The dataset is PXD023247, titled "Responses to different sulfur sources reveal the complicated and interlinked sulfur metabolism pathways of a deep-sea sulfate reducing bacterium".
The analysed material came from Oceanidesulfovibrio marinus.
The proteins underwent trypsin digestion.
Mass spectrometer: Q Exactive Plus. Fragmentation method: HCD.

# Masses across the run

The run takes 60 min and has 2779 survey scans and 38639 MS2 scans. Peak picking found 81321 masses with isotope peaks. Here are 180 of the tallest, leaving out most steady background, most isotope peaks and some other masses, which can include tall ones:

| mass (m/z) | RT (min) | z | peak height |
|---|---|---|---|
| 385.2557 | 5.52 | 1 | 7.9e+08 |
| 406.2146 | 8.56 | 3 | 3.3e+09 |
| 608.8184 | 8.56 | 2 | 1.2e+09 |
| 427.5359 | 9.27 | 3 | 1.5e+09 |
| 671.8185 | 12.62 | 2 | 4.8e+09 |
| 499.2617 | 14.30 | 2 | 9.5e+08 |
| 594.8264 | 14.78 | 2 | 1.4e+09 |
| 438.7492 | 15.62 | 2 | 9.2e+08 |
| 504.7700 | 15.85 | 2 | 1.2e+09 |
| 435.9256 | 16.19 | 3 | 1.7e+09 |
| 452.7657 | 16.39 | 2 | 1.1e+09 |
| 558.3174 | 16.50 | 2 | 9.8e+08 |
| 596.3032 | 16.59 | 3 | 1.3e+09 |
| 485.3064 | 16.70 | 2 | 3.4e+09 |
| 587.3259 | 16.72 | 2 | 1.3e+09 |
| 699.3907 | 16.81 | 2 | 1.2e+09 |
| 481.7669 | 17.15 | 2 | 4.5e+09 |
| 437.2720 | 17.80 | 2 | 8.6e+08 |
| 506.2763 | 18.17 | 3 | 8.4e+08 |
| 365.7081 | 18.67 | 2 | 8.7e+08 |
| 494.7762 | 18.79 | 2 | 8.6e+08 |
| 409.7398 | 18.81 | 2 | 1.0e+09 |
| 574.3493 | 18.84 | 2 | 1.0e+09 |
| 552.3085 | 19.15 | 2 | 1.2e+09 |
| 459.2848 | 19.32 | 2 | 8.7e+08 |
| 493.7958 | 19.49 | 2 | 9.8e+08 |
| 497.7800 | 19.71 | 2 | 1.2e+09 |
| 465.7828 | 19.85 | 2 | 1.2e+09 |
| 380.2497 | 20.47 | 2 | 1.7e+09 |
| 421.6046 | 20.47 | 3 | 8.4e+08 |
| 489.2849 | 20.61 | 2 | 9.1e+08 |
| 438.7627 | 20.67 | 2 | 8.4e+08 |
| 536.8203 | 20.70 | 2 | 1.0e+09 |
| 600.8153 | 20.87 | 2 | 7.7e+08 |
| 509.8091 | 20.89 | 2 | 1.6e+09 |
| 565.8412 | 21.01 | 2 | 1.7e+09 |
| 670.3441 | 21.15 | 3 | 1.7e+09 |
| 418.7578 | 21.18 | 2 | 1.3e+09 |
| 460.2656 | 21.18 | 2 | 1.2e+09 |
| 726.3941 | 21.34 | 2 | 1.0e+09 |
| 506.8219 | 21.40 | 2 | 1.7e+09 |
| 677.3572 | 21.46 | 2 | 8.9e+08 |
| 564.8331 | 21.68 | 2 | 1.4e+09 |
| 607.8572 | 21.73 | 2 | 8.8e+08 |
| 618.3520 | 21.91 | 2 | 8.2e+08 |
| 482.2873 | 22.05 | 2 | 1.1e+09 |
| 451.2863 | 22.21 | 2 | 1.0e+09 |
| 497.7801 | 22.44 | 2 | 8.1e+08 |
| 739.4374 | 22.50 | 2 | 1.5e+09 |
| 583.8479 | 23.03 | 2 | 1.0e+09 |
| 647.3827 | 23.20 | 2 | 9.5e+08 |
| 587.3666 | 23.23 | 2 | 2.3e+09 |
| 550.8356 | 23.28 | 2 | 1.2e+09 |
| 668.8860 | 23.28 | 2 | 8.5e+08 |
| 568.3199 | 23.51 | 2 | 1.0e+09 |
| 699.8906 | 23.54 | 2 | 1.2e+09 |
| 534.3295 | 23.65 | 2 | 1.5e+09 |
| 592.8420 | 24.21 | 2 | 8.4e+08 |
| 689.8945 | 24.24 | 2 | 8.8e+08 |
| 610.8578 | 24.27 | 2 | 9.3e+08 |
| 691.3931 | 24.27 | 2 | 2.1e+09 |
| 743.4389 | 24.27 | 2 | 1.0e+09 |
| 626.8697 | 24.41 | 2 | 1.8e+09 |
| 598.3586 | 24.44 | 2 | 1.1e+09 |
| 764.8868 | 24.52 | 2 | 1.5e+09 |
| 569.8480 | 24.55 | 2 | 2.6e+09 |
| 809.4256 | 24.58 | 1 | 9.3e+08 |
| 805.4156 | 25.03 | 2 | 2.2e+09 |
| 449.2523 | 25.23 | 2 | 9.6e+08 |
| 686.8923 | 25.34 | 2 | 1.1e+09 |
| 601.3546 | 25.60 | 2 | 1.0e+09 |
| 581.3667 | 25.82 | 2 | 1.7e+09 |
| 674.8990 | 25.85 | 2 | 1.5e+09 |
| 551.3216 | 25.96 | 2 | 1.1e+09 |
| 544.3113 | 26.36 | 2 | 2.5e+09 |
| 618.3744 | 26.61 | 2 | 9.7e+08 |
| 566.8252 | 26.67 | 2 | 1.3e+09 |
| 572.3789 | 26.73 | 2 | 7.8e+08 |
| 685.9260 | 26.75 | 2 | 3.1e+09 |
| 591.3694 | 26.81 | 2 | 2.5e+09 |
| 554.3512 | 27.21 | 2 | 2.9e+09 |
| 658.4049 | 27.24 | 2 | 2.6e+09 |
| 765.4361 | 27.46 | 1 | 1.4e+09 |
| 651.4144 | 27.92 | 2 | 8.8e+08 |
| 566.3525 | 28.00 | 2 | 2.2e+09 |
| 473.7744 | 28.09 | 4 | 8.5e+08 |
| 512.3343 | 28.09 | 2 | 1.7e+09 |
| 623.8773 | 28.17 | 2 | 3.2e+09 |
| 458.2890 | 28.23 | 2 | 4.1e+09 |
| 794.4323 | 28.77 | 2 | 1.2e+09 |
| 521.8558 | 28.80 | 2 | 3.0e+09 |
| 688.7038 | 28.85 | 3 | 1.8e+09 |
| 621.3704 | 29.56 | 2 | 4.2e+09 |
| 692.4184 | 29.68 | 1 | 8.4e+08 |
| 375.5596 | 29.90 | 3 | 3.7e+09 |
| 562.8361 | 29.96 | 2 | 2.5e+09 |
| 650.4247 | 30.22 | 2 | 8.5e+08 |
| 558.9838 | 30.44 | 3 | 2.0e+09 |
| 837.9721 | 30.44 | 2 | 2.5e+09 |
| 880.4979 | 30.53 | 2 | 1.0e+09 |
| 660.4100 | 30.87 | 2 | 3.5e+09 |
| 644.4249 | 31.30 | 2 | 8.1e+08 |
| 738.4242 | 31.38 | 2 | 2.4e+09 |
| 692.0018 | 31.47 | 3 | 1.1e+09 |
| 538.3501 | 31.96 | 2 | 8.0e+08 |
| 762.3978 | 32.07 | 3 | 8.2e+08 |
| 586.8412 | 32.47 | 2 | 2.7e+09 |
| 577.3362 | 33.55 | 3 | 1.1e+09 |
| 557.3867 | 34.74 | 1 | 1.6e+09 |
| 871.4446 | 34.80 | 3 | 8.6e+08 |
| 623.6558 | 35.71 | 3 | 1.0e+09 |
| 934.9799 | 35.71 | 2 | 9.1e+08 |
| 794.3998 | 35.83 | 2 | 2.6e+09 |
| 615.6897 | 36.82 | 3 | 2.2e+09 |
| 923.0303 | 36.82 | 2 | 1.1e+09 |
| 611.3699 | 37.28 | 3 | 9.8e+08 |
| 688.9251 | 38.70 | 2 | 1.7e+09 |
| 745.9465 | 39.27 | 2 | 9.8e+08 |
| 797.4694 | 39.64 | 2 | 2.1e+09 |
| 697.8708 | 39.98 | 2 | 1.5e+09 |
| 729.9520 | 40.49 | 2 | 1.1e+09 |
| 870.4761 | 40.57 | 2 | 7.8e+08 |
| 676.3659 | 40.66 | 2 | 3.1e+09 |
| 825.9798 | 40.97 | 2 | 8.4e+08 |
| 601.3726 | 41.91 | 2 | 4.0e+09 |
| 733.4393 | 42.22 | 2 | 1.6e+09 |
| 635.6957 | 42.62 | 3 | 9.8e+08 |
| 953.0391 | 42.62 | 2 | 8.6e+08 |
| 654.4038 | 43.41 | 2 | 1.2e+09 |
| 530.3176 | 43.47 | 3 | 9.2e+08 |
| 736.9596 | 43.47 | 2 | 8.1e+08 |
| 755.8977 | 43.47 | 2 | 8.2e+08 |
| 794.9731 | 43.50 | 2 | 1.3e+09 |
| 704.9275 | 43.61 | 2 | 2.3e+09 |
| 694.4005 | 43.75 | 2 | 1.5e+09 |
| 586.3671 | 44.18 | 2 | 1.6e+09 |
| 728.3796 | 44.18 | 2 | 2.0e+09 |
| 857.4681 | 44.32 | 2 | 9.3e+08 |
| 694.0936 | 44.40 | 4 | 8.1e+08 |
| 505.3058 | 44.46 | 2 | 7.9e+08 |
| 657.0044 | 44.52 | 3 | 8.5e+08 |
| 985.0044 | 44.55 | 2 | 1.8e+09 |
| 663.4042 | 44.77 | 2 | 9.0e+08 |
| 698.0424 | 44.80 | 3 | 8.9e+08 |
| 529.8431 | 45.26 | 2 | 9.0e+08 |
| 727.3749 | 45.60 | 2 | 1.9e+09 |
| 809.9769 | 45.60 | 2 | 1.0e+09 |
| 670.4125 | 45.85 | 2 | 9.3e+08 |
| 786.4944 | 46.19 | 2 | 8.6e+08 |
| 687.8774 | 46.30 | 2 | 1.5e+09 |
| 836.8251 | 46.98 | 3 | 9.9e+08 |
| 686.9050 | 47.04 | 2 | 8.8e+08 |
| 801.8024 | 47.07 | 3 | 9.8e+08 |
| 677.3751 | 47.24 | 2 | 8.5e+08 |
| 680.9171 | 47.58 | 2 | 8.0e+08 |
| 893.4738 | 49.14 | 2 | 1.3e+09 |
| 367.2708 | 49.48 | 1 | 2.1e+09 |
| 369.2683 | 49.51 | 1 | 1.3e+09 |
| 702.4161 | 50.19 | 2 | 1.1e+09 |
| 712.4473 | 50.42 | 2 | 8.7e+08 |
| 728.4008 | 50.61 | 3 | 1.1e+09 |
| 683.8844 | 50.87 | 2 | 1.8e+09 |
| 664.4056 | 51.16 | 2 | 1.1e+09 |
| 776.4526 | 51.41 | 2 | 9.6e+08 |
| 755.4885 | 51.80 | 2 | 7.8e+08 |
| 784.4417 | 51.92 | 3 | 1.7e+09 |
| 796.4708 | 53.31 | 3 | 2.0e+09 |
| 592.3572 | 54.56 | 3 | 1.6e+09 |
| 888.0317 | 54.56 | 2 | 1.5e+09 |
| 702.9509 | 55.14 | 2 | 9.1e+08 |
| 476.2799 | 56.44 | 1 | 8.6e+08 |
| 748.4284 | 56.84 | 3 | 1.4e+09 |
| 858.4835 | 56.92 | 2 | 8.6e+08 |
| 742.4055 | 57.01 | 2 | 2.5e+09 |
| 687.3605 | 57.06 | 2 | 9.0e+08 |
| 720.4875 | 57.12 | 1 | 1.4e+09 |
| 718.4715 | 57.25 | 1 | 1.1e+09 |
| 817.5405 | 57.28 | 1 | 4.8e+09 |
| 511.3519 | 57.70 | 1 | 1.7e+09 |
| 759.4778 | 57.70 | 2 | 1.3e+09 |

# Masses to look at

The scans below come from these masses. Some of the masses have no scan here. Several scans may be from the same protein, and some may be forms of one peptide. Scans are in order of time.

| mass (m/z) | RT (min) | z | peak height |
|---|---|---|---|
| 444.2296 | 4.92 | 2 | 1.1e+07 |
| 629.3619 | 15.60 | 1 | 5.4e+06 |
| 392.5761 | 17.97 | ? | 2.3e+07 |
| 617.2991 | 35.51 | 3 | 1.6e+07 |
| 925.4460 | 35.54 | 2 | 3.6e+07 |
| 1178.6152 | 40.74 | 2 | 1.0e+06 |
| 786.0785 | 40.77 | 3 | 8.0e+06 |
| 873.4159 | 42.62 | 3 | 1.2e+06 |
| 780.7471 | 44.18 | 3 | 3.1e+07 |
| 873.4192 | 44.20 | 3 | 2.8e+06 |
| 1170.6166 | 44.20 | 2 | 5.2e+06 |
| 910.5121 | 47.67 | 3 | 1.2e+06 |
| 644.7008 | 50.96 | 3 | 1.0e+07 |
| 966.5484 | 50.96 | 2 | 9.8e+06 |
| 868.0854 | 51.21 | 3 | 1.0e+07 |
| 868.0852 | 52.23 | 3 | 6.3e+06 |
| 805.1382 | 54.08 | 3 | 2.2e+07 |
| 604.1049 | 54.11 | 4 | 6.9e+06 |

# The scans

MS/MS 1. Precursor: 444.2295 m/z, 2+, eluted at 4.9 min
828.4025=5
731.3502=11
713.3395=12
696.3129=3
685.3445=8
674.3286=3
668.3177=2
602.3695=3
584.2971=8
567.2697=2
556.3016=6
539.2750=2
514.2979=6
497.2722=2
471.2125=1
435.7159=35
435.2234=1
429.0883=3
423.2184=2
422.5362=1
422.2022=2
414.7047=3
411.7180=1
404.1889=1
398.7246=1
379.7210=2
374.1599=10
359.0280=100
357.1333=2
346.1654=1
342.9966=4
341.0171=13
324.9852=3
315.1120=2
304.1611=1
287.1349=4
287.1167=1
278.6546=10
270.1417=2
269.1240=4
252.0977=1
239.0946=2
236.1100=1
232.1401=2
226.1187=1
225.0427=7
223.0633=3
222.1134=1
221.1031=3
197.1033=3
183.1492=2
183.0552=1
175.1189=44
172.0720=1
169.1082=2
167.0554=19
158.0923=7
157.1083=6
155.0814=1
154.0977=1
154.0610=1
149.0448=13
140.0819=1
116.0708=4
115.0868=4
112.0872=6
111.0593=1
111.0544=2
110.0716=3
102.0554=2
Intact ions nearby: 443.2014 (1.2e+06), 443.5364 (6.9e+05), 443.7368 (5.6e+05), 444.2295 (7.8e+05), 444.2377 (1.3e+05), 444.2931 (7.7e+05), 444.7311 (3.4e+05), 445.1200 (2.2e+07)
Hits:
  RGC(+57.02)PIER 99%
Protein: MBL fold metallo-hydrolase (E8L03_16055, A0ABX6NMV6)
Identified fragments:
m/z 102.0554: imm E
m/z 112.0872: imm R-NH3
m/z 157.1083: y1-H2O
m/z 158.0923: y1-NH3
m/z 175.1189: y1
m/z 197.1033: b2-NH3
m/z 236.1100: b4++
m/z 287.1349: y2-NH3
m/z 304.1611: y2
m/z 315.1120: GC(+57.02)P internal
m/z 346.1654: a3
m/z 357.1333: b3-NH3
m/z 374.1599: b3
m/z 435.2234: prec-H2O++
m/z 435.7159: prec-NH3++
m/z 471.2125: b4
m/z 497.2722: y4-NH3
m/z 514.2979: y4
m/z 556.3016: a5
m/z 567.2697: b5-NH3
m/z 584.2971: b5
m/z 674.3286: y5
m/z 685.3445: a6
m/z 696.3129: b6-NH3
m/z 713.3395: b6
m/z 731.3502: y6

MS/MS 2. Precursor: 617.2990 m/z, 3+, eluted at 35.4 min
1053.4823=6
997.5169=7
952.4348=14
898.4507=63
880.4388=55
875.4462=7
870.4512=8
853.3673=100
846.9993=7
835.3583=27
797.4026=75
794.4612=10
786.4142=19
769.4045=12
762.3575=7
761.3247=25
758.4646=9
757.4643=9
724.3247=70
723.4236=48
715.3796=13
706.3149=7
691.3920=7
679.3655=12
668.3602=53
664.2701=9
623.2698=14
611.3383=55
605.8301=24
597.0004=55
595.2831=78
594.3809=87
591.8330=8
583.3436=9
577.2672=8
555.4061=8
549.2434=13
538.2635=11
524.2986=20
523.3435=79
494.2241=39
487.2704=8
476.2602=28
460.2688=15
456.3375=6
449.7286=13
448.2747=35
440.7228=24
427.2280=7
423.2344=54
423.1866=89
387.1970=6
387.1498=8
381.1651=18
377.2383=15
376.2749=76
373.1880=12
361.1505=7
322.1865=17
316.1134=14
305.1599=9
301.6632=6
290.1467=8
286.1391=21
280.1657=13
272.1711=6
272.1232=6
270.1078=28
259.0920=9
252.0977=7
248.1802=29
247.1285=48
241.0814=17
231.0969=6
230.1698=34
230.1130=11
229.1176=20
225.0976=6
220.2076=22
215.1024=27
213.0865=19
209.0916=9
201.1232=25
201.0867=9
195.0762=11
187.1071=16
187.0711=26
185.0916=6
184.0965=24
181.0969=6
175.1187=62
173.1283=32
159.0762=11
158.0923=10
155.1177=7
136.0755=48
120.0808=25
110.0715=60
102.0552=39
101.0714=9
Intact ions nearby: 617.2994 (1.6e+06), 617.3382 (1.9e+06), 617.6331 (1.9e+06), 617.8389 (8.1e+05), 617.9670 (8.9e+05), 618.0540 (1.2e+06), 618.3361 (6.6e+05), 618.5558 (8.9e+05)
Hits:
  (+229.16)-FAYGETVEEGDTFR 99%
Protein: MBL fold metallo-hydrolase (E8L03_16055, A0ABX6NMV6)
Identified fragments:
m/z 102.0552: imm E
m/z 120.0808: imm F
m/z 136.0755: imm Y
m/z 158.0923: y1-NH3
m/z 175.1187: y1
m/z 230.1698: tag ion
m/z 305.1599: y2-NH3
m/z 316.1134: EEG internal
m/z 322.1865: y2
m/z 377.2383: b1
m/z 423.2344: y3
m/z 448.2747: b2
m/z 538.2635: y4
m/z 577.2672: y5-H2O
m/z 583.3436: a3
m/z 595.2831: y5
m/z 611.3383: b3
m/z 668.3602: b4
m/z 706.3149: y6-H2O
m/z 724.3247: y6
m/z 769.4045: a5
m/z 797.4026: b5
m/z 835.3583: y7-H2O
m/z 853.3673: y7
m/z 870.4512: a6
m/z 880.4388: b6-H2O
m/z 898.4507: b6
m/z 952.4348: y8
m/z 997.5169: b7
m/z 1053.4823: y9

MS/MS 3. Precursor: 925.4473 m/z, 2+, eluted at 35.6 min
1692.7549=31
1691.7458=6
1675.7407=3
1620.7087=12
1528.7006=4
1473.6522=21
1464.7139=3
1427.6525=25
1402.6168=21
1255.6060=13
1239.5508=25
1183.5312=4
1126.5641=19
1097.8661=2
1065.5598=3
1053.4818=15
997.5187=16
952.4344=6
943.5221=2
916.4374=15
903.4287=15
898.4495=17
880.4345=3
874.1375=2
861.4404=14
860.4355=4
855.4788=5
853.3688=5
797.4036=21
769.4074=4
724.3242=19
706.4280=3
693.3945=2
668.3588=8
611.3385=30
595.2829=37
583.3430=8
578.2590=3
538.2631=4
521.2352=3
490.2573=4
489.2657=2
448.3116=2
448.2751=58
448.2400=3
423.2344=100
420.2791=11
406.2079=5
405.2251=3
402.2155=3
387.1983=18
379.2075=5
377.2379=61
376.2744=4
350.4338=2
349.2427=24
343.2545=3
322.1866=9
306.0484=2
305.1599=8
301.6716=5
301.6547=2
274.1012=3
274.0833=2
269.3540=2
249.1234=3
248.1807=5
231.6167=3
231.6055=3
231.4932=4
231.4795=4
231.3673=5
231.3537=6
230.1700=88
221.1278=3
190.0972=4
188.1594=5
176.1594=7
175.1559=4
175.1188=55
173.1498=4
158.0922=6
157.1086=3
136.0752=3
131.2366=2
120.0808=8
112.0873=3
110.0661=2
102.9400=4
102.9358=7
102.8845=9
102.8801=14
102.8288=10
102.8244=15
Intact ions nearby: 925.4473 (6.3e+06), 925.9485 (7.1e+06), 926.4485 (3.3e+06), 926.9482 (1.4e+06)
The same neutral mass as scan 2, at another charge and at about the same time. The peaks in common include that scan's y2, y3, y4, y5, y6, y7, y8 and y9.
Hits:
  (+229.16)-FAYGETVEEGDTFR 99%
Protein: MBL fold metallo-hydrolase (E8L03_16055, A0ABX6NMV6)
Identified fragments:
m/z 112.0873: imm R-NH3
m/z 120.0808: imm F
m/z 136.0752: imm Y
m/z 157.1086: y1-H2O
m/z 158.0922: y1-NH3
m/z 175.1188: y1
m/z 221.1278: TF-CO internal
m/z 230.1700: tag ion
m/z 249.1234: TF internal
m/z 274.1012: GDT internal
m/z 305.1599: y2-NH3
m/z 322.1866: y2
m/z 349.2427: a1
m/z 377.2379: b1
m/z 405.2251: y3-H2O
m/z 406.2079: y3-NH3
m/z 420.2791: a2
m/z 423.2344: y3
m/z 448.2751: b2
m/z 521.2352: y4-NH3
m/z 538.2631: y4
m/z 578.2590: y5-NH3
m/z 583.3430: a3
m/z 595.2829: y5
m/z 611.3385: b3
m/z 668.3588: b4
m/z 724.3242: y6
m/z 769.4074: a5
m/z 797.4036: b5
m/z 853.3688: y7
m/z 880.4345: b6-H2O
m/z 898.4495: b6
m/z 916.4374: prec-H2O++
m/z 952.4344: y8
m/z 997.5187: b7
m/z 1053.4818: y9
m/z 1126.5641: b8
m/z 1239.5508: y11
m/z 1255.6060: b9
m/z 1402.6168: y12
m/z 1427.6525: b11
m/z 1473.6522: y13
m/z 1528.7006: b12

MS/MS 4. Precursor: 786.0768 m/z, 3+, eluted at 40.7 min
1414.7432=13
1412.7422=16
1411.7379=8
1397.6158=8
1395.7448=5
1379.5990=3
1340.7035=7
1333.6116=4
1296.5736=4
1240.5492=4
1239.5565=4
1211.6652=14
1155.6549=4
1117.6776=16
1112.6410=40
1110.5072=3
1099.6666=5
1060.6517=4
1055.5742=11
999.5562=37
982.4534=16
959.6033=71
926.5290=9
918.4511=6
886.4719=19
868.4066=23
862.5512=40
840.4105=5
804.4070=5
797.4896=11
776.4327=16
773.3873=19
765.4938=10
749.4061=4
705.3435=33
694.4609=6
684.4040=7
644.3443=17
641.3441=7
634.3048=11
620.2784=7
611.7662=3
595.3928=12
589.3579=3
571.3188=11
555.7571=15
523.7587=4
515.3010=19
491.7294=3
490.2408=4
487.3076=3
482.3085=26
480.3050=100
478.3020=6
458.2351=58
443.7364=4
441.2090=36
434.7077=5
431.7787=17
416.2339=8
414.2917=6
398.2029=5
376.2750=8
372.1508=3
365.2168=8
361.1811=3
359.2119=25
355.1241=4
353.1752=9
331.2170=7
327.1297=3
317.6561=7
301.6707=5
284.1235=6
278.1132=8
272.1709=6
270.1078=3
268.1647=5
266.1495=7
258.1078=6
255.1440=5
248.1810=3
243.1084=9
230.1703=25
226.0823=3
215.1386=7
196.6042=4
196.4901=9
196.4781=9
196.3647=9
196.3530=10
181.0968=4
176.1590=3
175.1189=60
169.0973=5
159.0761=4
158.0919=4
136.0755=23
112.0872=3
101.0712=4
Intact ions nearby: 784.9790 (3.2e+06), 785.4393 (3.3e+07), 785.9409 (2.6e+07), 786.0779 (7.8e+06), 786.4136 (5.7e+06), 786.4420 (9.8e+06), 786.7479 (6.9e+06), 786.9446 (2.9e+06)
Hits:
  (+229.16)-QM(+15.99)EAYNQEGTPPAVLPLPR 99%
Protein: MBL fold metallo-hydrolase (E8L03_16055, A0ABX6NMV6)
Identified fragments:
m/z 101.0712: imm Q
m/z 112.0872: imm R-NH3
m/z 136.0755: imm Y
m/z 158.0919: y1-NH3
m/z 159.0761: GT internal
m/z 169.0973: PA internal
m/z 175.1189: y1
m/z 230.1703: tag ion
m/z 243.1084: NQ internal
m/z 255.1440: y2-NH3
m/z 258.1078: QE internal
m/z 266.1495: PPA internal
m/z 268.1647: PAV internal
m/z 272.1709: y2
m/z 278.1132: YN internal
m/z 365.2168: PPAV internal
m/z 372.1508: NQE internal
m/z 431.7787: y8++
m/z 478.3020: PPAVL internal
m/z 480.3050: y9++
m/z 482.3085: y4
m/z 595.3928: y5
m/z 634.3048: b3
m/z 641.3441: b4-CH4SO
m/z 694.4609: y6
m/z 705.3435: b4
m/z 765.4938: y7
m/z 804.4070: b5-CH4SO
m/z 840.4105: a5
m/z 862.5512: y8
m/z 868.4066: b5
m/z 918.4511: b6-CH4SO
m/z 959.6033: y9
m/z 982.4534: b6
m/z 1060.6517: y10
m/z 1099.6666: y11-H2O
m/z 1110.5072: b7
m/z 1117.6776: y11
m/z 1239.5565: b8
m/z 1240.5492: b8 M+1
m/z 1296.5736: b9
m/z 1379.5990: b10-H2O
m/z 1397.6158: b10

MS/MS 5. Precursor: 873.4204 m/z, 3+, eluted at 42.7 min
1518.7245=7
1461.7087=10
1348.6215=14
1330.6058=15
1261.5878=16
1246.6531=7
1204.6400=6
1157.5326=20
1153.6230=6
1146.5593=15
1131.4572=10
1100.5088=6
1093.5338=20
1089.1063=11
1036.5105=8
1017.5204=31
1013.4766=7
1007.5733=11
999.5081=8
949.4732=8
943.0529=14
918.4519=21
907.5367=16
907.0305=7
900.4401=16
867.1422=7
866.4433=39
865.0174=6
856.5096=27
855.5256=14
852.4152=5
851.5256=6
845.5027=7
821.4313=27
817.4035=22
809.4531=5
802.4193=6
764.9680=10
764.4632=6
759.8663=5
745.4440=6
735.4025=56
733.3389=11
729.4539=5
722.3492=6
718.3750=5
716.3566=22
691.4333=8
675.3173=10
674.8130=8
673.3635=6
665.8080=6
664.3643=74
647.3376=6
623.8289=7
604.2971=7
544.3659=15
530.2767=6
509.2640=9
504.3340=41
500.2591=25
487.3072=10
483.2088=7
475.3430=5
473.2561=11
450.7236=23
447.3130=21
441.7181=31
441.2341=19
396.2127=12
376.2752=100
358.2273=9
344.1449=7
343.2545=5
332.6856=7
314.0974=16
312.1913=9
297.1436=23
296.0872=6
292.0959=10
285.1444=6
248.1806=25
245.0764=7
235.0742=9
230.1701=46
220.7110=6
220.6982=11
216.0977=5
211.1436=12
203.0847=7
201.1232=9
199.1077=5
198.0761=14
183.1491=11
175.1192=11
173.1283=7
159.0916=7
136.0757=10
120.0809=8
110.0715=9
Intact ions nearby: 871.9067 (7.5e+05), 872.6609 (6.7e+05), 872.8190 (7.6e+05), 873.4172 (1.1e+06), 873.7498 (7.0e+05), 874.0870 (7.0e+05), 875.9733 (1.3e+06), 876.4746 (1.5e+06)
Hits:
  (+229.16)-QN(+0.98)GWTTVEDSLGSM(+15.99)MAC(+57.02)QK(+229.16) 95%
Protein: MBL fold metallo-hydrolase (E8L03_16055, A0ABX6NMV6)
Identified fragments:
m/z 159.0916: imm W
m/z 173.1283: TV-CO internal
m/z 201.1232: TV internal
m/z 203.0847: MA internal
m/z 230.1701: tag ion
m/z 235.0742: SM(+15.99) internal
m/z 245.0764: ED internal
m/z 292.0959: GSM(+15.99) internal
m/z 332.6856: y3++
m/z 344.1449: VED internal
m/z 358.2273: b1
m/z 376.2752: y1
m/z 473.2561: b2
m/z 487.3072: y2-NH3
m/z 504.3340: y2
m/z 530.2767: b3
m/z 647.3376: y3-NH3
m/z 664.3643: y3
m/z 716.3566: b4
m/z 718.3750: y4-NH3
m/z 735.4025: y4
m/z 817.4035: b5
m/z 866.4433: y5
m/z 900.4401: b6-H2O
m/z 918.4519: b6
m/z 949.4732: y6-CH4SO
m/z 999.5081: b7-H2O
m/z 1013.4766: y6
m/z 1017.5204: b7
m/z 1036.5105: y7-CH4SO
m/z 1093.5338: y8-CH4SO
m/z 1100.5088: y7
m/z 1146.5593: b8
m/z 1157.5326: y8
m/z 1261.5878: b9
m/z 1330.6058: b10-H2O
m/z 1348.6215: b10
m/z 1461.7087: b11
m/z 1518.7245: b12

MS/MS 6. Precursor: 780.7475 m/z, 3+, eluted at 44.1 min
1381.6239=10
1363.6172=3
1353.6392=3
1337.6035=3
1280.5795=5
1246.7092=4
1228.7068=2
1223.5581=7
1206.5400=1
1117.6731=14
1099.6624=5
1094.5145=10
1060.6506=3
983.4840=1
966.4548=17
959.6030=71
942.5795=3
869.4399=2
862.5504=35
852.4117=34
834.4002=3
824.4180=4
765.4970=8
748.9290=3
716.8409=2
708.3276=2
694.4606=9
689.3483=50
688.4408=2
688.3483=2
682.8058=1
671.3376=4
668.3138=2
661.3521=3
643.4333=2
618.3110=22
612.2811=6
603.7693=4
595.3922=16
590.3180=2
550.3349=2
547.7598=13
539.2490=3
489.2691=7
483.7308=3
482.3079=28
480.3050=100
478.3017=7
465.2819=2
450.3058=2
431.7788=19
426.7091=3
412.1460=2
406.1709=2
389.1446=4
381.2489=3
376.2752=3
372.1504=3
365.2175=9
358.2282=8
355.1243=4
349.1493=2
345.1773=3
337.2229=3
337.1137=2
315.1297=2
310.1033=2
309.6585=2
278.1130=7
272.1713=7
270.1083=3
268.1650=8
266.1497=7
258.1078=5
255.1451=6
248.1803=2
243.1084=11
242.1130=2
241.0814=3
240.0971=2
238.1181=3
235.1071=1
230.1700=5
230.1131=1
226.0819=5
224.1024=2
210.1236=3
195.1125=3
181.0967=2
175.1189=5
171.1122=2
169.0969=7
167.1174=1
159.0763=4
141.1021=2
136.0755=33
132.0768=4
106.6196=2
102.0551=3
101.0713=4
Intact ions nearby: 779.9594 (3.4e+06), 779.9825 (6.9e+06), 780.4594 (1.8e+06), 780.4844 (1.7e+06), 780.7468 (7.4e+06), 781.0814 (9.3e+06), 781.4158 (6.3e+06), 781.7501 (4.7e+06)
Compared with scan 4, this peptide measures about 15.99 Da lighter. The peaks in common include that scan's y6, y7, y8, y8++, y9, y9++, y10 and y11. Shifted by that mass: scan 4's b3 to 618.3110, b4 to 689.3483, b5 to 852.4117, b6 to 966.4548, b7 to 1094.5145.
Hits:
  (+229.16)-QMEAYNQEGTPPAVLPLPR 99%
Protein: MBL fold metallo-hydrolase (E8L03_16055, A0ABX6NMV6)
Identified fragments:
m/z 101.0713: imm Q
m/z 102.0551: imm E
m/z 136.0755: imm Y
m/z 141.1021: PA-CO internal
m/z 159.0763: GT internal
m/z 167.1174: PP-CO internal
m/z 169.0969: PA internal
m/z 171.1122: AV internal
m/z 175.1189: y1
m/z 195.1125: PP internal
m/z 230.1131: QE-CO internal
m/z 230.1700: tag ion
m/z 235.1071: AY internal
m/z 240.0971: QE-H2O internal
m/z 243.1084: NQ internal
m/z 255.1451: y2-NH3
m/z 258.1078: QE internal
m/z 266.1497: PPA internal
m/z 268.1650: PAV internal
m/z 272.1713: y2
m/z 278.1130: YN internal
m/z 315.1297: QEG internal
m/z 349.1493: AYN internal
m/z 358.2282: b1
m/z 365.2175: PPAV internal
m/z 372.1504: NQE internal
m/z 381.2489: PAVL internal
m/z 406.1709: YNQ internal
m/z 431.7788: y8++
m/z 465.2819: y4-NH3
m/z 478.3017: PPAVL internal
m/z 480.3050: y9++
m/z 482.3079: y4
m/z 489.2691: b2
m/z 550.3349: y11-H2O++
m/z 590.3180: a3
m/z 595.3922: y5
m/z 618.3110: b3
m/z 661.3521: a4
m/z 671.3376: b4-H2O
m/z 689.3483: b4
m/z 694.4606: y6
m/z 765.4970: y7
m/z 824.4180: a5
m/z 834.4002: b5-H2O
m/z 852.4117: b5
m/z 862.5504: y8
m/z 942.5795: y9-NH3
m/z 959.6030: y9
m/z 966.4548: b6
m/z 983.4840: y18-NH3++
m/z 1060.6506: y10
m/z 1094.5145: b7
m/z 1099.6624: y11-H2O
m/z 1117.6731: y11
m/z 1206.5400: b8-NH3
m/z 1223.5581: b8
m/z 1228.7068: y12-H2O
m/z 1246.7092: y12
m/z 1280.5795: b9
m/z 1363.6172: b10-H2O
m/z 1381.6239: b10

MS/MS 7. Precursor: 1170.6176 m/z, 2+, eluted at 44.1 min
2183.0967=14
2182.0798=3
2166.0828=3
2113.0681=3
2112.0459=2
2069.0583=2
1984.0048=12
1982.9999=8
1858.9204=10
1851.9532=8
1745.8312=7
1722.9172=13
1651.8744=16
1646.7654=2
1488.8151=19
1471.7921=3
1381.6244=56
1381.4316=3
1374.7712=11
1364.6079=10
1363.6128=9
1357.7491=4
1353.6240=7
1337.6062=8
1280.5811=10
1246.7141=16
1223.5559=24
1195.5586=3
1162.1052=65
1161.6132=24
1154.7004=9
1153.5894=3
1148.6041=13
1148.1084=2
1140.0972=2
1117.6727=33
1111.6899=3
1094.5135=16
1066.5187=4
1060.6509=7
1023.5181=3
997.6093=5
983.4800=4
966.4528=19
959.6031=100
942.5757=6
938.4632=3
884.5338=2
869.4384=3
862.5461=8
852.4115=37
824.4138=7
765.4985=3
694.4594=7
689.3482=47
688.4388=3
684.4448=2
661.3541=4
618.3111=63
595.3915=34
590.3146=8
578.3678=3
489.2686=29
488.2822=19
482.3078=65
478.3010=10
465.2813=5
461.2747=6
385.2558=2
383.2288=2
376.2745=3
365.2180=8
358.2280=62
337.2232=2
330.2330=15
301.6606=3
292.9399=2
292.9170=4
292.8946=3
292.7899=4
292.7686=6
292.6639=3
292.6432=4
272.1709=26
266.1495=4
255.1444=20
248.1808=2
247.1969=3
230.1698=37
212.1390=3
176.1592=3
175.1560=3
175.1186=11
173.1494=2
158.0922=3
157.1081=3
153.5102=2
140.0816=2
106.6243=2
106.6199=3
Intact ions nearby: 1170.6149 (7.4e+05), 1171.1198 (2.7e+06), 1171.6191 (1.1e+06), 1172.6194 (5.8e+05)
Same neutral mass as scan 6, in a different charge state and at about the same time. The peaks in common include that scan's y5, y6, y7, y8, y9, y10, y11 and y12.
Hits:
  (+229.16)-QMEAYNQEGTPPAVLPLPR 99%
Protein: MBL fold metallo-hydrolase (E8L03_16055, A0ABX6NMV6)
Identified fragments:
m/z 157.1081: y1-H2O
m/z 158.0922: y1-NH3
m/z 175.1186: y1
m/z 230.1698: tag ion
m/z 255.1444: y2-NH3
m/z 266.1495: PPA internal
m/z 272.1709: y2
m/z 330.2330: a1
m/z 358.2280: b1
m/z 365.2180: PPAV internal
m/z 385.2558: y3
m/z 461.2747: a2
m/z 465.2813: y4-NH3
m/z 478.3010: PPAVL internal
m/z 482.3078: y4
m/z 489.2686: b2
m/z 578.3678: y5-NH3
m/z 590.3146: a3
m/z 595.3915: y5
m/z 618.3111: b3
m/z 661.3541: a4
m/z 689.3482: b4
m/z 694.4594: y6
m/z 765.4985: y7
m/z 824.4138: a5
m/z 852.4115: b5
m/z 862.5461: y8
m/z 938.4632: a6
m/z 942.5757: y9-NH3
m/z 959.6031: y9
m/z 966.4528: b6
m/z 1060.6509: y10
m/z 1066.5187: a7
m/z 1094.5135: b7
m/z 1117.6727: y11
m/z 1161.6132: prec-H2O++
m/z 1162.1052: prec-NH3++
m/z 1195.5586: a8
m/z 1223.5559: b8
m/z 1246.7141: y12
m/z 1280.5811: b9
m/z 1353.6240: a10
m/z 1357.7491: y13-NH3
m/z 1363.6128: b10-H2O
m/z 1364.6079: b10-NH3
m/z 1374.7712: y13
m/z 1381.6244: b10
m/z 1471.7921: y14-NH3
m/z 1488.8151: y14
m/z 1646.7654: b13
m/z 1651.8744: y15
m/z 1722.9172: y16
m/z 1745.8312: b14
m/z 1851.9532: y17
m/z 1858.9204: b15
m/z 1982.9999: y18
m/z 1984.0048: y18 M+1
m/z 2069.0583: b17

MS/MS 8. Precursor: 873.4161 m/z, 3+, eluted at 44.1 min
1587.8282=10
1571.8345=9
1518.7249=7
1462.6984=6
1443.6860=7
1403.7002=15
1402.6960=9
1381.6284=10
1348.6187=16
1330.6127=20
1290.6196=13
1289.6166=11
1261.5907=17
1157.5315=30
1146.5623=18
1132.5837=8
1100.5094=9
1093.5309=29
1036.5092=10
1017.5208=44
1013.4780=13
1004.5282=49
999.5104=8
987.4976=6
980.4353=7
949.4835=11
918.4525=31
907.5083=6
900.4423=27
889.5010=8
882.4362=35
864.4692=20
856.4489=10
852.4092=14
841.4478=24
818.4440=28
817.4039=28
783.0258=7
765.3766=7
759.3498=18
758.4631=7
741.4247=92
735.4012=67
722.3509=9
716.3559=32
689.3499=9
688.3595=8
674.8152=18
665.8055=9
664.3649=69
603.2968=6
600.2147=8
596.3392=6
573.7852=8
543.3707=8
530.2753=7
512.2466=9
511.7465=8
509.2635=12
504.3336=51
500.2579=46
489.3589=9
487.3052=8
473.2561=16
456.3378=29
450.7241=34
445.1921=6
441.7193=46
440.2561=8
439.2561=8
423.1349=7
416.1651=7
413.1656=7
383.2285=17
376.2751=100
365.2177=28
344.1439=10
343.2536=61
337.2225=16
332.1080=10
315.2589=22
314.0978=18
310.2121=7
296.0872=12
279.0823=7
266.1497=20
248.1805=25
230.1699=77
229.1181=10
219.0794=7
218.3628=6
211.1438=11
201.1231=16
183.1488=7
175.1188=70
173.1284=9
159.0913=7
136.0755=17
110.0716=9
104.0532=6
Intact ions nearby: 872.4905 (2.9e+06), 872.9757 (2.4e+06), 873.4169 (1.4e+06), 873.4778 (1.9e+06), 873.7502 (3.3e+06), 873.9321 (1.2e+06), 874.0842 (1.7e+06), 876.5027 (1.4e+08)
Same precursor as scan 5. A modification may sit on another residue here, which would move the fragments between the two sites. The peaks in common include scan 5's b12, y1, y2, y3, y4, y6, y7 and y8.
Hits:
  (+229.16)-QN(+0.98)GWTTVEDSLGSMM(+15.99)AC(+57.02)QK(+229.16) 85%
  (+229.16)-Q(+0.98)NGWTTVEDSLGSMM(+15.99)AC(+57.02)QK(+229.16) 10%
Protein: MBL fold metallo-hydrolase (E8L03_16055, A0ABX6NMV6)
Identified fragments, taking the likeliest candidate:
m/z 104.0532: imm M
m/z 159.0913: imm W
m/z 230.1699: tag ion
m/z 314.0978: EDS-H2O internal
m/z 332.1080: EDS internal
m/z 344.1439: VED internal
m/z 376.2751: y1
m/z 423.1349: GSMM(+15.99) internal
m/z 441.7193: y5++
m/z 445.1921: TVED internal
m/z 473.2561: b2
m/z 487.3052: y2-NH3
m/z 504.3336: y2
m/z 530.2753: b3
m/z 664.3649: y3
m/z 688.3595: a4
m/z 716.3559: b4
m/z 735.4012: y4
m/z 817.4039: b5
m/z 818.4440: y5-CH4SO
m/z 882.4362: y5
m/z 900.4423: b6-H2O
m/z 918.4525: b6
m/z 949.4835: y6-CH4SO
m/z 999.5104: b7-H2O
m/z 1013.4780: y6
m/z 1017.5208: b7
m/z 1036.5092: y7-CH4SO
m/z 1093.5309: y8-CH4SO
m/z 1100.5094: y7
m/z 1146.5623: b8
m/z 1157.5315: y8
m/z 1261.5907: b9
m/z 1330.6127: b10-H2O
m/z 1348.6187: b10
m/z 1443.6860: b11-H2O
m/z 1518.7249: b12

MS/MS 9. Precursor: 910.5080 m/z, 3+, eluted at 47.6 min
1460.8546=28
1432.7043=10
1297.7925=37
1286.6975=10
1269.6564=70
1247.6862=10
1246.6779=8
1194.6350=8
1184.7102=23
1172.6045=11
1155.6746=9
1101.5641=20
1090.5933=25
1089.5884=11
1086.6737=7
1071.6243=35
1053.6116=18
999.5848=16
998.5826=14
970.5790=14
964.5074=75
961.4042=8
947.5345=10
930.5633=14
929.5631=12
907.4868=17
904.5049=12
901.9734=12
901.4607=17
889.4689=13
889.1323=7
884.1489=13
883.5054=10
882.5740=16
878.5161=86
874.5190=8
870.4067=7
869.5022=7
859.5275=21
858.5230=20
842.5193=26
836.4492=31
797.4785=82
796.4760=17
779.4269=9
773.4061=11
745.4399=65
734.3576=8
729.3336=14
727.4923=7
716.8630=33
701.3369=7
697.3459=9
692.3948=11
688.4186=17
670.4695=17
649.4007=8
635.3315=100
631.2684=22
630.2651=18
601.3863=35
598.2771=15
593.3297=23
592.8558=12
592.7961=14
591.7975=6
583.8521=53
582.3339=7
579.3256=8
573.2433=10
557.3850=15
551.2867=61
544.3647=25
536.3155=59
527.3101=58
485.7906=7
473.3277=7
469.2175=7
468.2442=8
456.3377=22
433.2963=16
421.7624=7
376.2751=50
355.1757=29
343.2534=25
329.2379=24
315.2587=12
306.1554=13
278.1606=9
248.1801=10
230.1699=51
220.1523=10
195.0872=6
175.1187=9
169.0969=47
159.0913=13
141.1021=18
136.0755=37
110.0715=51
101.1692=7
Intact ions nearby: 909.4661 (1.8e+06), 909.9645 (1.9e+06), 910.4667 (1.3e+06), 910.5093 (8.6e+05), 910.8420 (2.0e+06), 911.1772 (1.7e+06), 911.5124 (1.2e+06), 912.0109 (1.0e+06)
Hits:
  (+229.16)-ILTLGDQTILYPAHGAGSVC(+57.02)GK(+229.16) 99%
Protein: MBL fold metallo-hydrolase (E8L03_16055, A0ABX6NMV6)
Identified fragments:
m/z 110.0715: imm H
m/z 136.0755: imm Y
m/z 141.1021: PA-CO internal
m/z 169.0969: PA internal
m/z 195.0872: HG internal
m/z 230.1699: tag ion
m/z 306.1554: PAH internal
m/z 315.2587: a1
m/z 343.2534: b1
m/z 376.2751: y1
m/z 433.2963: y2
m/z 456.3377: b2
m/z 469.2175: YPAH internal
m/z 551.2867: y9++
m/z 557.3850: b3
m/z 593.3297: y3
m/z 635.3315: y11++
m/z 670.4695: b4
m/z 692.3948: y4
m/z 716.8630: y12++
m/z 727.4923: b5
m/z 773.4061: y13++
m/z 779.4269: y5
m/z 836.4492: y6
m/z 842.5193: b6
m/z 883.5054: b14++
m/z 889.4689: y7-H2O
m/z 904.5049: prec-H2O+++
m/z 907.4868: y7
m/z 947.5345: b16++
m/z 964.5074: y8
m/z 970.5790: b7
m/z 1053.6116: b8-H2O
m/z 1071.6243: b8
m/z 1101.5641: y9
m/z 1172.6045: y10
m/z 1184.7102: b9
m/z 1269.6564: y11
m/z 1297.7925: b10
m/z 1460.8546: b11

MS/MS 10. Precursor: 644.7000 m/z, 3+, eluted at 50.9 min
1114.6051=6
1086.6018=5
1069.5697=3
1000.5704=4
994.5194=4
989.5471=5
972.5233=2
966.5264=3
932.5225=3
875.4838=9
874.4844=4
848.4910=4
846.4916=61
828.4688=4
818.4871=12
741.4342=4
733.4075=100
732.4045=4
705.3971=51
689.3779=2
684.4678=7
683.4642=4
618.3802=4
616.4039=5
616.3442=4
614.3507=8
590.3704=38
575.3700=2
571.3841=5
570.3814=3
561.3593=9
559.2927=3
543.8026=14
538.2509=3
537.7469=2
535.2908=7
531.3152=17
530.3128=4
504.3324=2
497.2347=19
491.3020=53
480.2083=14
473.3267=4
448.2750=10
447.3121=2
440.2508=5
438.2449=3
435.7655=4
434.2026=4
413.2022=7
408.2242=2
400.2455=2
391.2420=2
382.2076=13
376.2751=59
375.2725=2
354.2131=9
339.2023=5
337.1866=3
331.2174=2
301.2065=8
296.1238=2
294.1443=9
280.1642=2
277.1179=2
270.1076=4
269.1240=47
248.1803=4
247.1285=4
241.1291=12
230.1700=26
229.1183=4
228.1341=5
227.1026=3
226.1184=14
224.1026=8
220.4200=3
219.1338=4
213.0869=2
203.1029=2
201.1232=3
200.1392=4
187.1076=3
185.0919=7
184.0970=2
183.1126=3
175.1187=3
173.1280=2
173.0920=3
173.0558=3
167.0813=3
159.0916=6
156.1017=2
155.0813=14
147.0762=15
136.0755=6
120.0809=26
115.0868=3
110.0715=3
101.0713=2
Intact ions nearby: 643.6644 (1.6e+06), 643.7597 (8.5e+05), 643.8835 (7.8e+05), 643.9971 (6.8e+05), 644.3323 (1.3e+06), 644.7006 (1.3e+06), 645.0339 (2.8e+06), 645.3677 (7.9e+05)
Hits:
  (+229.16)-AFLGDLPGNLDVDK(+229.16) 99%
Protein: MBL fold metallo-hydrolase (E8L03_16055, A0ABX6NMV6)
Identified fragments:
m/z 120.0809: imm F
m/z 155.0813: PG internal
m/z 173.0558: GD internal
m/z 200.1392: NL-CO internal
m/z 201.1232: DL-CO internal
m/z 228.1341: NL internal
m/z 229.1183: DL internal
m/z 230.1700: tag ion
m/z 269.1240: PGN internal
m/z 301.2065: b1
m/z 376.2751: y1
m/z 382.2076: LPGN internal
m/z 448.2750: b2
m/z 491.3020: y2
m/z 497.2347: PGNLD internal
m/z 535.2908: y8-NH3++
m/z 543.8026: y8++
m/z 561.3593: b3
m/z 590.3704: y3
m/z 618.3802: b4
m/z 705.3971: y4
m/z 733.4075: b5
m/z 818.4871: y5
m/z 846.4916: b6
m/z 932.5225: y6
m/z 972.5233: y7-NH3
m/z 989.5471: y7
m/z 1000.5704: b8
m/z 1069.5697: y8-NH3
m/z 1086.6018: y8
m/z 1114.6051: b9

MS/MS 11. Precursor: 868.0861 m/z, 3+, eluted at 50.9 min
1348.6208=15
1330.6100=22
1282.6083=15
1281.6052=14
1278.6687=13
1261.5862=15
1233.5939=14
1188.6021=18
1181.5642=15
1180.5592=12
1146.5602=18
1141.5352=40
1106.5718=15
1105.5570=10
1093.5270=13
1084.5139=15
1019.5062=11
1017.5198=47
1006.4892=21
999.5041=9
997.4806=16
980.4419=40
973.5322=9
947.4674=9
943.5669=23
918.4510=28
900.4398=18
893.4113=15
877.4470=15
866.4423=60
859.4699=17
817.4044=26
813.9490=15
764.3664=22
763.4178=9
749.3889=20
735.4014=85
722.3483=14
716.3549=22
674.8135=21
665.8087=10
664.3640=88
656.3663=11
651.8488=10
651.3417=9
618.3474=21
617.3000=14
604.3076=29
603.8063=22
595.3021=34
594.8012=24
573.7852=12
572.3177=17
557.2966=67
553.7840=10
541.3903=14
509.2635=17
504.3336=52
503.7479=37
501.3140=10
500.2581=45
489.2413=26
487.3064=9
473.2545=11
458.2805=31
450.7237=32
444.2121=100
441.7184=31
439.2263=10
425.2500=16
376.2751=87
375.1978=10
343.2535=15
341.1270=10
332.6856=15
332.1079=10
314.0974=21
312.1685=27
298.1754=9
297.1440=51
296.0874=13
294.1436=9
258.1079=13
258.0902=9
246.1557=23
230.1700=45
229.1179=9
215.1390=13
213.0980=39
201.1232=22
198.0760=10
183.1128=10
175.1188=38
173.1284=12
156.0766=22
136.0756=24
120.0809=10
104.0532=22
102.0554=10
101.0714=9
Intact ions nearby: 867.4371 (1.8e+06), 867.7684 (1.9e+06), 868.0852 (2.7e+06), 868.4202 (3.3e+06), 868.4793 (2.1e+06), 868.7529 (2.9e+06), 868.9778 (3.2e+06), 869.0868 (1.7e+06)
Against scan 8, the neutral mass is about 15.99 Da lighter. Recurring here: that scan's b7, b8, b9, b10, y1, y2, y3 and y4. Shifted by that mass: scan 8's y5 to 866.4423, y6 to 997.4806, y7 to 1084.5139, y8 to 1141.5352.
Hits:
  (+229.16)-QN(+0.98)GWTTVEDSLGSMMAC(+57.02)QK(+229.16) 80%
  (+229.16)-Q(+0.98)NGWTTVEDSLGSMMAC(+57.02)QK(+229.16) 15%
Protein: MBL fold metallo-hydrolase (E8L03_16055, A0ABX6NMV6)
Identified fragments, taking the likeliest candidate:
m/z 101.0714: imm Q
m/z 102.0554: imm E
m/z 104.0532: imm M
m/z 230.1700: tag ion
m/z 314.0974: EDS-H2O internal
m/z 332.1079: EDS internal
m/z 332.6856: y3++
m/z 376.2751: y1
m/z 473.2545: b2
m/z 487.3064: y2-NH3
m/z 504.3336: y2
m/z 664.3640: y3
m/z 716.3549: b4
m/z 735.4014: y4
m/z 817.4044: b5
m/z 866.4423: y5
m/z 900.4398: b6-H2O
m/z 918.4510: b6
m/z 997.4806: y6
m/z 999.5041: b7-H2O
m/z 1017.5198: b7
m/z 1084.5139: y7
m/z 1141.5352: y8
m/z 1146.5602: b8
m/z 1233.5939: a9
m/z 1261.5862: b9
m/z 1330.6100: b10-H2O
m/z 1348.6208: b10

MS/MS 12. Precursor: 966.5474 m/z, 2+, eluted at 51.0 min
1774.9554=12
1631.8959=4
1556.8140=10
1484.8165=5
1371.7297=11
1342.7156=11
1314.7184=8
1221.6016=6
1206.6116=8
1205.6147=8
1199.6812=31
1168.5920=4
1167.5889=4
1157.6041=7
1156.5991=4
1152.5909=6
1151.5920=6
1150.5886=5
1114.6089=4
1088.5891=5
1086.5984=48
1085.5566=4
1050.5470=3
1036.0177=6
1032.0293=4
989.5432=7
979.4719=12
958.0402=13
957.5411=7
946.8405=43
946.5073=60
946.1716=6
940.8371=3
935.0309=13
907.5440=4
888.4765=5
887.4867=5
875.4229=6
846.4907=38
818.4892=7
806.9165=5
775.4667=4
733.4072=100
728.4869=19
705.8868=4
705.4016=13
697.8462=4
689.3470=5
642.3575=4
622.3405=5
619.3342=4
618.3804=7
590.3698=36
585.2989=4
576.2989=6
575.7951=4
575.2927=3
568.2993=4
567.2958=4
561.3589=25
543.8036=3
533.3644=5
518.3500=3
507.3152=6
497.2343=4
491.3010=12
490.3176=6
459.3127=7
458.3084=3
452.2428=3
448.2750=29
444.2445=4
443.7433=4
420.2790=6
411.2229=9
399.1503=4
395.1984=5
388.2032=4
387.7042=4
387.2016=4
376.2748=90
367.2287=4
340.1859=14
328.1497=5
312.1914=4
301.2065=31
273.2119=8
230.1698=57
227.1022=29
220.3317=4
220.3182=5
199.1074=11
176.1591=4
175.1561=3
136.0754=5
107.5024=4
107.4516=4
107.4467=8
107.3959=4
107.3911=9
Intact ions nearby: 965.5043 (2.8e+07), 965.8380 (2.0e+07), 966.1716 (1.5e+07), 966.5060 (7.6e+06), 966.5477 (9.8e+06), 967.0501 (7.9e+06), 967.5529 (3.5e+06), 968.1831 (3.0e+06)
The same neutral mass as scan 10, in a different charge state and at about the same time. The peaks in common include scan 10's b9, y1, y2, y3, y4, y7, y8 and y8++.
Hits:
  (+229.16)-AFLGDLPGNLDVDK(+229.16) 99%
Protein: MBL fold metallo-hydrolase (E8L03_16055, A0ABX6NMV6)
Identified fragments:
m/z 230.1698: tag ion
m/z 273.2119: a1
m/z 301.2065: b1
m/z 376.2748: y1
m/z 420.2790: a2
m/z 448.2750: b2
m/z 491.3010: y2
m/z 497.2343: PGNLD internal
m/z 533.3644: a3
m/z 543.8036: y8++
m/z 561.3589: b3
m/z 590.3698: y3
m/z 618.3804: b4
m/z 705.4016: y4
m/z 733.4072: b5
m/z 846.4907: b6
m/z 957.5411: prec-H2O++
m/z 958.0402: prec-NH3++
m/z 989.5432: y7
m/z 1086.5984: y8
m/z 1114.6089: b9
m/z 1199.6812: y9
m/z 1314.7184: y10
m/z 1342.7156: b11
m/z 1371.7297: y11
m/z 1484.8165: y12
m/z 1556.8140: b13
m/z 1631.8959: y13

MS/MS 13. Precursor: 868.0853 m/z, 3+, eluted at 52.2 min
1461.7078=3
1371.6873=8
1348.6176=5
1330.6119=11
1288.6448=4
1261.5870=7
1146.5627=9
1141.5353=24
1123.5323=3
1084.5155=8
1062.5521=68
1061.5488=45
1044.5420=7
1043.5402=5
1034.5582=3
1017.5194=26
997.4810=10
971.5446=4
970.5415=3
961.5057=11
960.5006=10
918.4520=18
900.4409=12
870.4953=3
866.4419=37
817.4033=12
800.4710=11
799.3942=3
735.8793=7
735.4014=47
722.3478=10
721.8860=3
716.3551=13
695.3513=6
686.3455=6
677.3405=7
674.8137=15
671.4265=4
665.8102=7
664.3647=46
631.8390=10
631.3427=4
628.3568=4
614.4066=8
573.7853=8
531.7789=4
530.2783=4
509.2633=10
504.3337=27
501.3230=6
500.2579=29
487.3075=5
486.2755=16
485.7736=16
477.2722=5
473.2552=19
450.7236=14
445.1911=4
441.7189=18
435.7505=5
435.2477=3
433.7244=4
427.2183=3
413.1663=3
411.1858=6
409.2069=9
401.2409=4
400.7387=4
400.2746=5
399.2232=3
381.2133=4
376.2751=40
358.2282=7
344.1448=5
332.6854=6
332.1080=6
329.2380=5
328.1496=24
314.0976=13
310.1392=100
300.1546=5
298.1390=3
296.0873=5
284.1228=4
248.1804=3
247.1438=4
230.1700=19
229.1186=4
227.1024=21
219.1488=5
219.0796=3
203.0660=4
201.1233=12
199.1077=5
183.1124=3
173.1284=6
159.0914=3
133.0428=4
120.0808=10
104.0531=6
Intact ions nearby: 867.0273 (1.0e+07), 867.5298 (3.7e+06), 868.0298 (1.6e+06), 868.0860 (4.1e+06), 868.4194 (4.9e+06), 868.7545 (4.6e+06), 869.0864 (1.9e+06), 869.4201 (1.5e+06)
Relative to scan 8, the neutral mass is about 15.99 Da lighter. Recurring here: that scan's b7, b8, b9, b10, y1, y2, y3 and y4. Shifted by that mass, divided by the ion's charge: that scan's y5 to 866.4419, y5++ to 433.7244, y6 to 997.4810, y7 to 1084.5155, y8 to 1141.5353.
Hits:
  (+229.16)-QN(+0.98)GWTTVEDSLGSMMAC(+57.02)QK(+229.16) 98%
Protein: MBL fold metallo-hydrolase (E8L03_16055, A0ABX6NMV6)
Identified fragments:
m/z 104.0531: imm M
m/z 133.0428: imm C(cam)
m/z 159.0914: imm W
m/z 230.1700: tag ion
m/z 314.0976: EDS-H2O internal
m/z 332.1080: EDS internal
m/z 332.6854: y3++
m/z 344.1448: VED internal
m/z 358.2282: b1
m/z 376.2751: y1
m/z 433.7244: y5++
m/z 445.1911: TVED internal
m/z 473.2552: b2
m/z 487.3075: y2-NH3
m/z 504.3337: y2
m/z 530.2783: b3
m/z 664.3647: y3
m/z 716.3551: b4
m/z 735.4014: y4
m/z 799.3942: b5-H2O
m/z 817.4033: b5
m/z 866.4419: y5
m/z 900.4409: b6-H2O
m/z 918.4520: b6
m/z 997.4810: y6
m/z 1017.5194: b7
m/z 1084.5155: y7
m/z 1123.5323: y8-H2O
m/z 1141.5353: y8
m/z 1146.5627: b8
m/z 1261.5870: b9
m/z 1330.6119: b10-H2O
m/z 1348.6176: b10
m/z 1461.7078: b11

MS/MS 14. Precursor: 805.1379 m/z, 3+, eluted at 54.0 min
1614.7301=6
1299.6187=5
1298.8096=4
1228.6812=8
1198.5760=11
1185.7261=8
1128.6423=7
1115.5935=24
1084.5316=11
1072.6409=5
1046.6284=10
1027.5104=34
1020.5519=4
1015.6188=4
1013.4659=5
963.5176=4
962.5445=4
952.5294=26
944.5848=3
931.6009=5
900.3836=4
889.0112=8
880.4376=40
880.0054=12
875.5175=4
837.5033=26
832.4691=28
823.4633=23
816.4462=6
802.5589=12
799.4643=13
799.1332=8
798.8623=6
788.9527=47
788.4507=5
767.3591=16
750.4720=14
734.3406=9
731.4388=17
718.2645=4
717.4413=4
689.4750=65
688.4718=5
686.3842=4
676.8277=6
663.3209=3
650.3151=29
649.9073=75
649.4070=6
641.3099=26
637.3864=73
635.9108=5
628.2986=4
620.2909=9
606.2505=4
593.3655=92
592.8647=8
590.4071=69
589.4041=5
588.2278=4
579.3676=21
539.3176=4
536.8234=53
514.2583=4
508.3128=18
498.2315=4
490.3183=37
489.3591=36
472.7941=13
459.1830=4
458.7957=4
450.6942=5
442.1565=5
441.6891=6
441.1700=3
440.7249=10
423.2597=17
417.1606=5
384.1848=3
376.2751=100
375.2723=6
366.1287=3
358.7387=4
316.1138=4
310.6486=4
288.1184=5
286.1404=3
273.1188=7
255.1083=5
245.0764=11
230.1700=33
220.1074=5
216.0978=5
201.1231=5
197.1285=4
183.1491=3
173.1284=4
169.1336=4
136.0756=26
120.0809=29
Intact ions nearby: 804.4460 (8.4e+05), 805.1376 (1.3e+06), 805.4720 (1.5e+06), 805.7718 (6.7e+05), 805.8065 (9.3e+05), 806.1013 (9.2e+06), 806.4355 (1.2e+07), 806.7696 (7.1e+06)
Hits:
  (+229.16)-K(+229.16)EEVAGLLYDSIFNK(+229.16) 99%
Protein: MBL fold metallo-hydrolase (E8L03_16055, A0ABX6NMV6)
Identified fragments:
m/z 120.0809: imm F
m/z 136.0756: imm Y
m/z 173.1284: SI-CO internal
m/z 201.1231: SI internal
m/z 230.1700: tag ion
m/z 358.7387: b2++
m/z 366.1287: YDS internal
m/z 376.2751: y1
m/z 423.2597: b3++
m/z 472.7941: b4++
m/z 490.3183: y2
m/z 508.3128: b5++
m/z 536.8234: b6++
m/z 593.3655: b7++
m/z 637.3864: y3
m/z 649.9073: b8++
m/z 688.4718: a2
m/z 731.4388: b9++
m/z 750.4720: y4
m/z 788.9527: b10++
m/z 799.1332: prec-H2O+++
m/z 799.4643: prec-NH3+++
m/z 823.4633: b11-H2O++
m/z 832.4691: b11++
m/z 837.5033: y5
m/z 880.0054: b12-H2O++
m/z 889.0112: b12++
m/z 944.5848: b4
m/z 952.5294: y6
m/z 962.5445: b13++
m/z 1015.6188: b5
m/z 1072.6409: b6
m/z 1115.5935: y7
m/z 1185.7261: b7
m/z 1228.6812: y8
m/z 1298.8096: b8
Apparently also in the isolation window: (+229.16)-ENM(+15.99)FLFGNTADEIVTLK(+229.16) (3+, m/z 806.10): y2 489.3591, y3 590.4071, b3 620.2909, y4 689.4750, b4 767.3591, y5 802.5589, b5 880.4376, y6 931.6009, b6 1027.5104, y7 1046.6284, b7 1084.5316, b8 1198.5760, b9 1299.6187, b12 1614.7301

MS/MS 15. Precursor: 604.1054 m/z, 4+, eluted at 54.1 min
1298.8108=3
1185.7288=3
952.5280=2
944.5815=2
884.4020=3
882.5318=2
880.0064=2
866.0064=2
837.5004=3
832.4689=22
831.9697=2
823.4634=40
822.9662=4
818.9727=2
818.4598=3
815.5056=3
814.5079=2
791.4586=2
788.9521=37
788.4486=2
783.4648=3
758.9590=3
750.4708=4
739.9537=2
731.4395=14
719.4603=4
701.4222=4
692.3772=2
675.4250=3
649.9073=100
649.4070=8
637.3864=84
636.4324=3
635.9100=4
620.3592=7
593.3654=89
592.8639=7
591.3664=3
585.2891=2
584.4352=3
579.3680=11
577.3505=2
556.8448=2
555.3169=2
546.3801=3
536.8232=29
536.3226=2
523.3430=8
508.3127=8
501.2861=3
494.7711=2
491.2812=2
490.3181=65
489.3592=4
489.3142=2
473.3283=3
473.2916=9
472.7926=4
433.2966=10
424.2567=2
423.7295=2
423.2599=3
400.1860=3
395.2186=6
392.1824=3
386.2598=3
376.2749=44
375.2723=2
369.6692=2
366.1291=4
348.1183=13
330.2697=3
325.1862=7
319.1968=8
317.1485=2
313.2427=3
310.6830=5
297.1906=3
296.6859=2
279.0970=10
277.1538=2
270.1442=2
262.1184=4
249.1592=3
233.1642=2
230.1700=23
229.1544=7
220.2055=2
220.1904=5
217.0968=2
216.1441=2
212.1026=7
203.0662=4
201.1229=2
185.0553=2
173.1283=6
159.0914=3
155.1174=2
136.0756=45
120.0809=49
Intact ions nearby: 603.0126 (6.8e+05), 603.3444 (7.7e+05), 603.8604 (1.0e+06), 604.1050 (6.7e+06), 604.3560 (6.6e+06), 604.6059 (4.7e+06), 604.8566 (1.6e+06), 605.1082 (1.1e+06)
Same neutral mass as scan 14, at another charge and at about the same time. Shared peaks include that scan's b10++, b11++, y1, y2, y3, y4, y5 and y6.
Hits:
  (+229.16)-K(+229.16)EEVAGLLYDSIFNK(+229.16) 99%
Protein: MBL fold metallo-hydrolase (E8L03_16055, A0ABX6NMV6)
Identified fragments:
m/z 120.0809: imm F
m/z 136.0756: imm Y
m/z 173.1283: SI-CO internal
m/z 185.0553: DS-H2O internal
m/z 201.1229: SI internal
m/z 203.0662: DS internal
m/z 230.1700: tag ion
m/z 249.1592: LY-CO internal
m/z 262.1184: FN internal
m/z 277.1538: LY internal
m/z 279.0970: YD internal
m/z 310.6830: y3-NH3++
m/z 319.1968: y3++
m/z 348.1183: YDS-H2O internal
m/z 366.1291: YDS internal
m/z 376.2749: y1
m/z 392.1824: LYD internal
m/z 423.2599: b3++
m/z 472.7926: b4++
m/z 473.2916: y2-NH3
m/z 490.3181: y2
m/z 508.3127: b5++
m/z 536.8232: b6++
m/z 593.3654: b7++
m/z 620.3592: y3-NH3
m/z 637.3864: y3
m/z 649.9073: b8++
m/z 731.4395: b9++
m/z 750.4708: y4
m/z 788.9521: b10++
m/z 823.4634: b11-H2O++
m/z 832.4689: b11++
m/z 837.5004: y5
m/z 880.0064: b12-H2O++
m/z 944.5815: b4
m/z 952.5280: y6
m/z 1185.7288: b7
m/z 1298.8108: b8

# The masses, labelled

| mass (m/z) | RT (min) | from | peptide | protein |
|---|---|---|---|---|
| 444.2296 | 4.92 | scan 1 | RGC(+57.02)PIER | MBL fold metallo-hydrolase (A0ABX6NMV6) |
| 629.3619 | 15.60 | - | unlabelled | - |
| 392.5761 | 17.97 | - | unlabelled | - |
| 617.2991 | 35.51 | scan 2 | (+229.16)-FAYGETVEEGDTFR | MBL fold metallo-hydrolase (A0ABX6NMV6) |
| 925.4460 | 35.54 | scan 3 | (+229.16)-FAYGETVEEGDTFR | MBL fold metallo-hydrolase (A0ABX6NMV6) |
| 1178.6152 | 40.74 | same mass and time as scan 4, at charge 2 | (+229.16)-QM(+15.99)EAYNQEGTPPAVLPLPR | MBL fold metallo-hydrolase (A0ABX6NMV6) |
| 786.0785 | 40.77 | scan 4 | (+229.16)-QM(+15.99)EAYNQEGTPPAVLPLPR | MBL fold metallo-hydrolase (A0ABX6NMV6) |
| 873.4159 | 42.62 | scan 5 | (+229.16)-QN(+0.98)GWTTVEDSLGSM(+15.99)MAC(+57.02)QK(+229.16) | MBL fold metallo-hydrolase (A0ABX6NMV6) |
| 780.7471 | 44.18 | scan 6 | (+229.16)-QMEAYNQEGTPPAVLPLPR | MBL fold metallo-hydrolase (A0ABX6NMV6) |
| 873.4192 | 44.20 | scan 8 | (+229.16)-QN(+0.98)GWTTVEDSLGSMM(+15.99)AC(+57.02)QK(+229.16) (site uncertain) | MBL fold metallo-hydrolase (A0ABX6NMV6) |
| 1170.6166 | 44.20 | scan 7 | (+229.16)-QMEAYNQEGTPPAVLPLPR | MBL fold metallo-hydrolase (A0ABX6NMV6) |
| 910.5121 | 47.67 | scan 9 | (+229.16)-ILTLGDQTILYPAHGAGSVC(+57.02)GK(+229.16) | MBL fold metallo-hydrolase (A0ABX6NMV6) |
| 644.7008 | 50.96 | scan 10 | (+229.16)-AFLGDLPGNLDVDK(+229.16) | MBL fold metallo-hydrolase (A0ABX6NMV6) |
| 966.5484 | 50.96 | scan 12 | (+229.16)-AFLGDLPGNLDVDK(+229.16) | MBL fold metallo-hydrolase (A0ABX6NMV6) |
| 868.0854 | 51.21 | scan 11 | (+229.16)-QN(+0.98)GWTTVEDSLGSMMAC(+57.02)QK(+229.16) (site uncertain) | MBL fold metallo-hydrolase (A0ABX6NMV6) |
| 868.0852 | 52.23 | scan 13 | (+229.16)-QN(+0.98)GWTTVEDSLGSMMAC(+57.02)QK(+229.16) | MBL fold metallo-hydrolase (A0ABX6NMV6) |
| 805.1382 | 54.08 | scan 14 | (+229.16)-K(+229.16)EEVAGLLYDSIFNK(+229.16) | MBL fold metallo-hydrolase (A0ABX6NMV6) |
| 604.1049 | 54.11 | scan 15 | (+229.16)-K(+229.16)EEVAGLLYDSIFNK(+229.16) | MBL fold metallo-hydrolase (A0ABX6NMV6) |

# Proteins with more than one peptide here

- Scans 1, 2, 3, 4, 5, 6, 7, 8, 9, 10, 11, 12, 13, 14 and 15: 7 peptides of MBL fold metallo-hydrolase (E8L03_16055, A0ABX6NMV6). These scans cover residues 82-95, 151-187, 232-250, 394-407 and 430-455 of its 456 residues.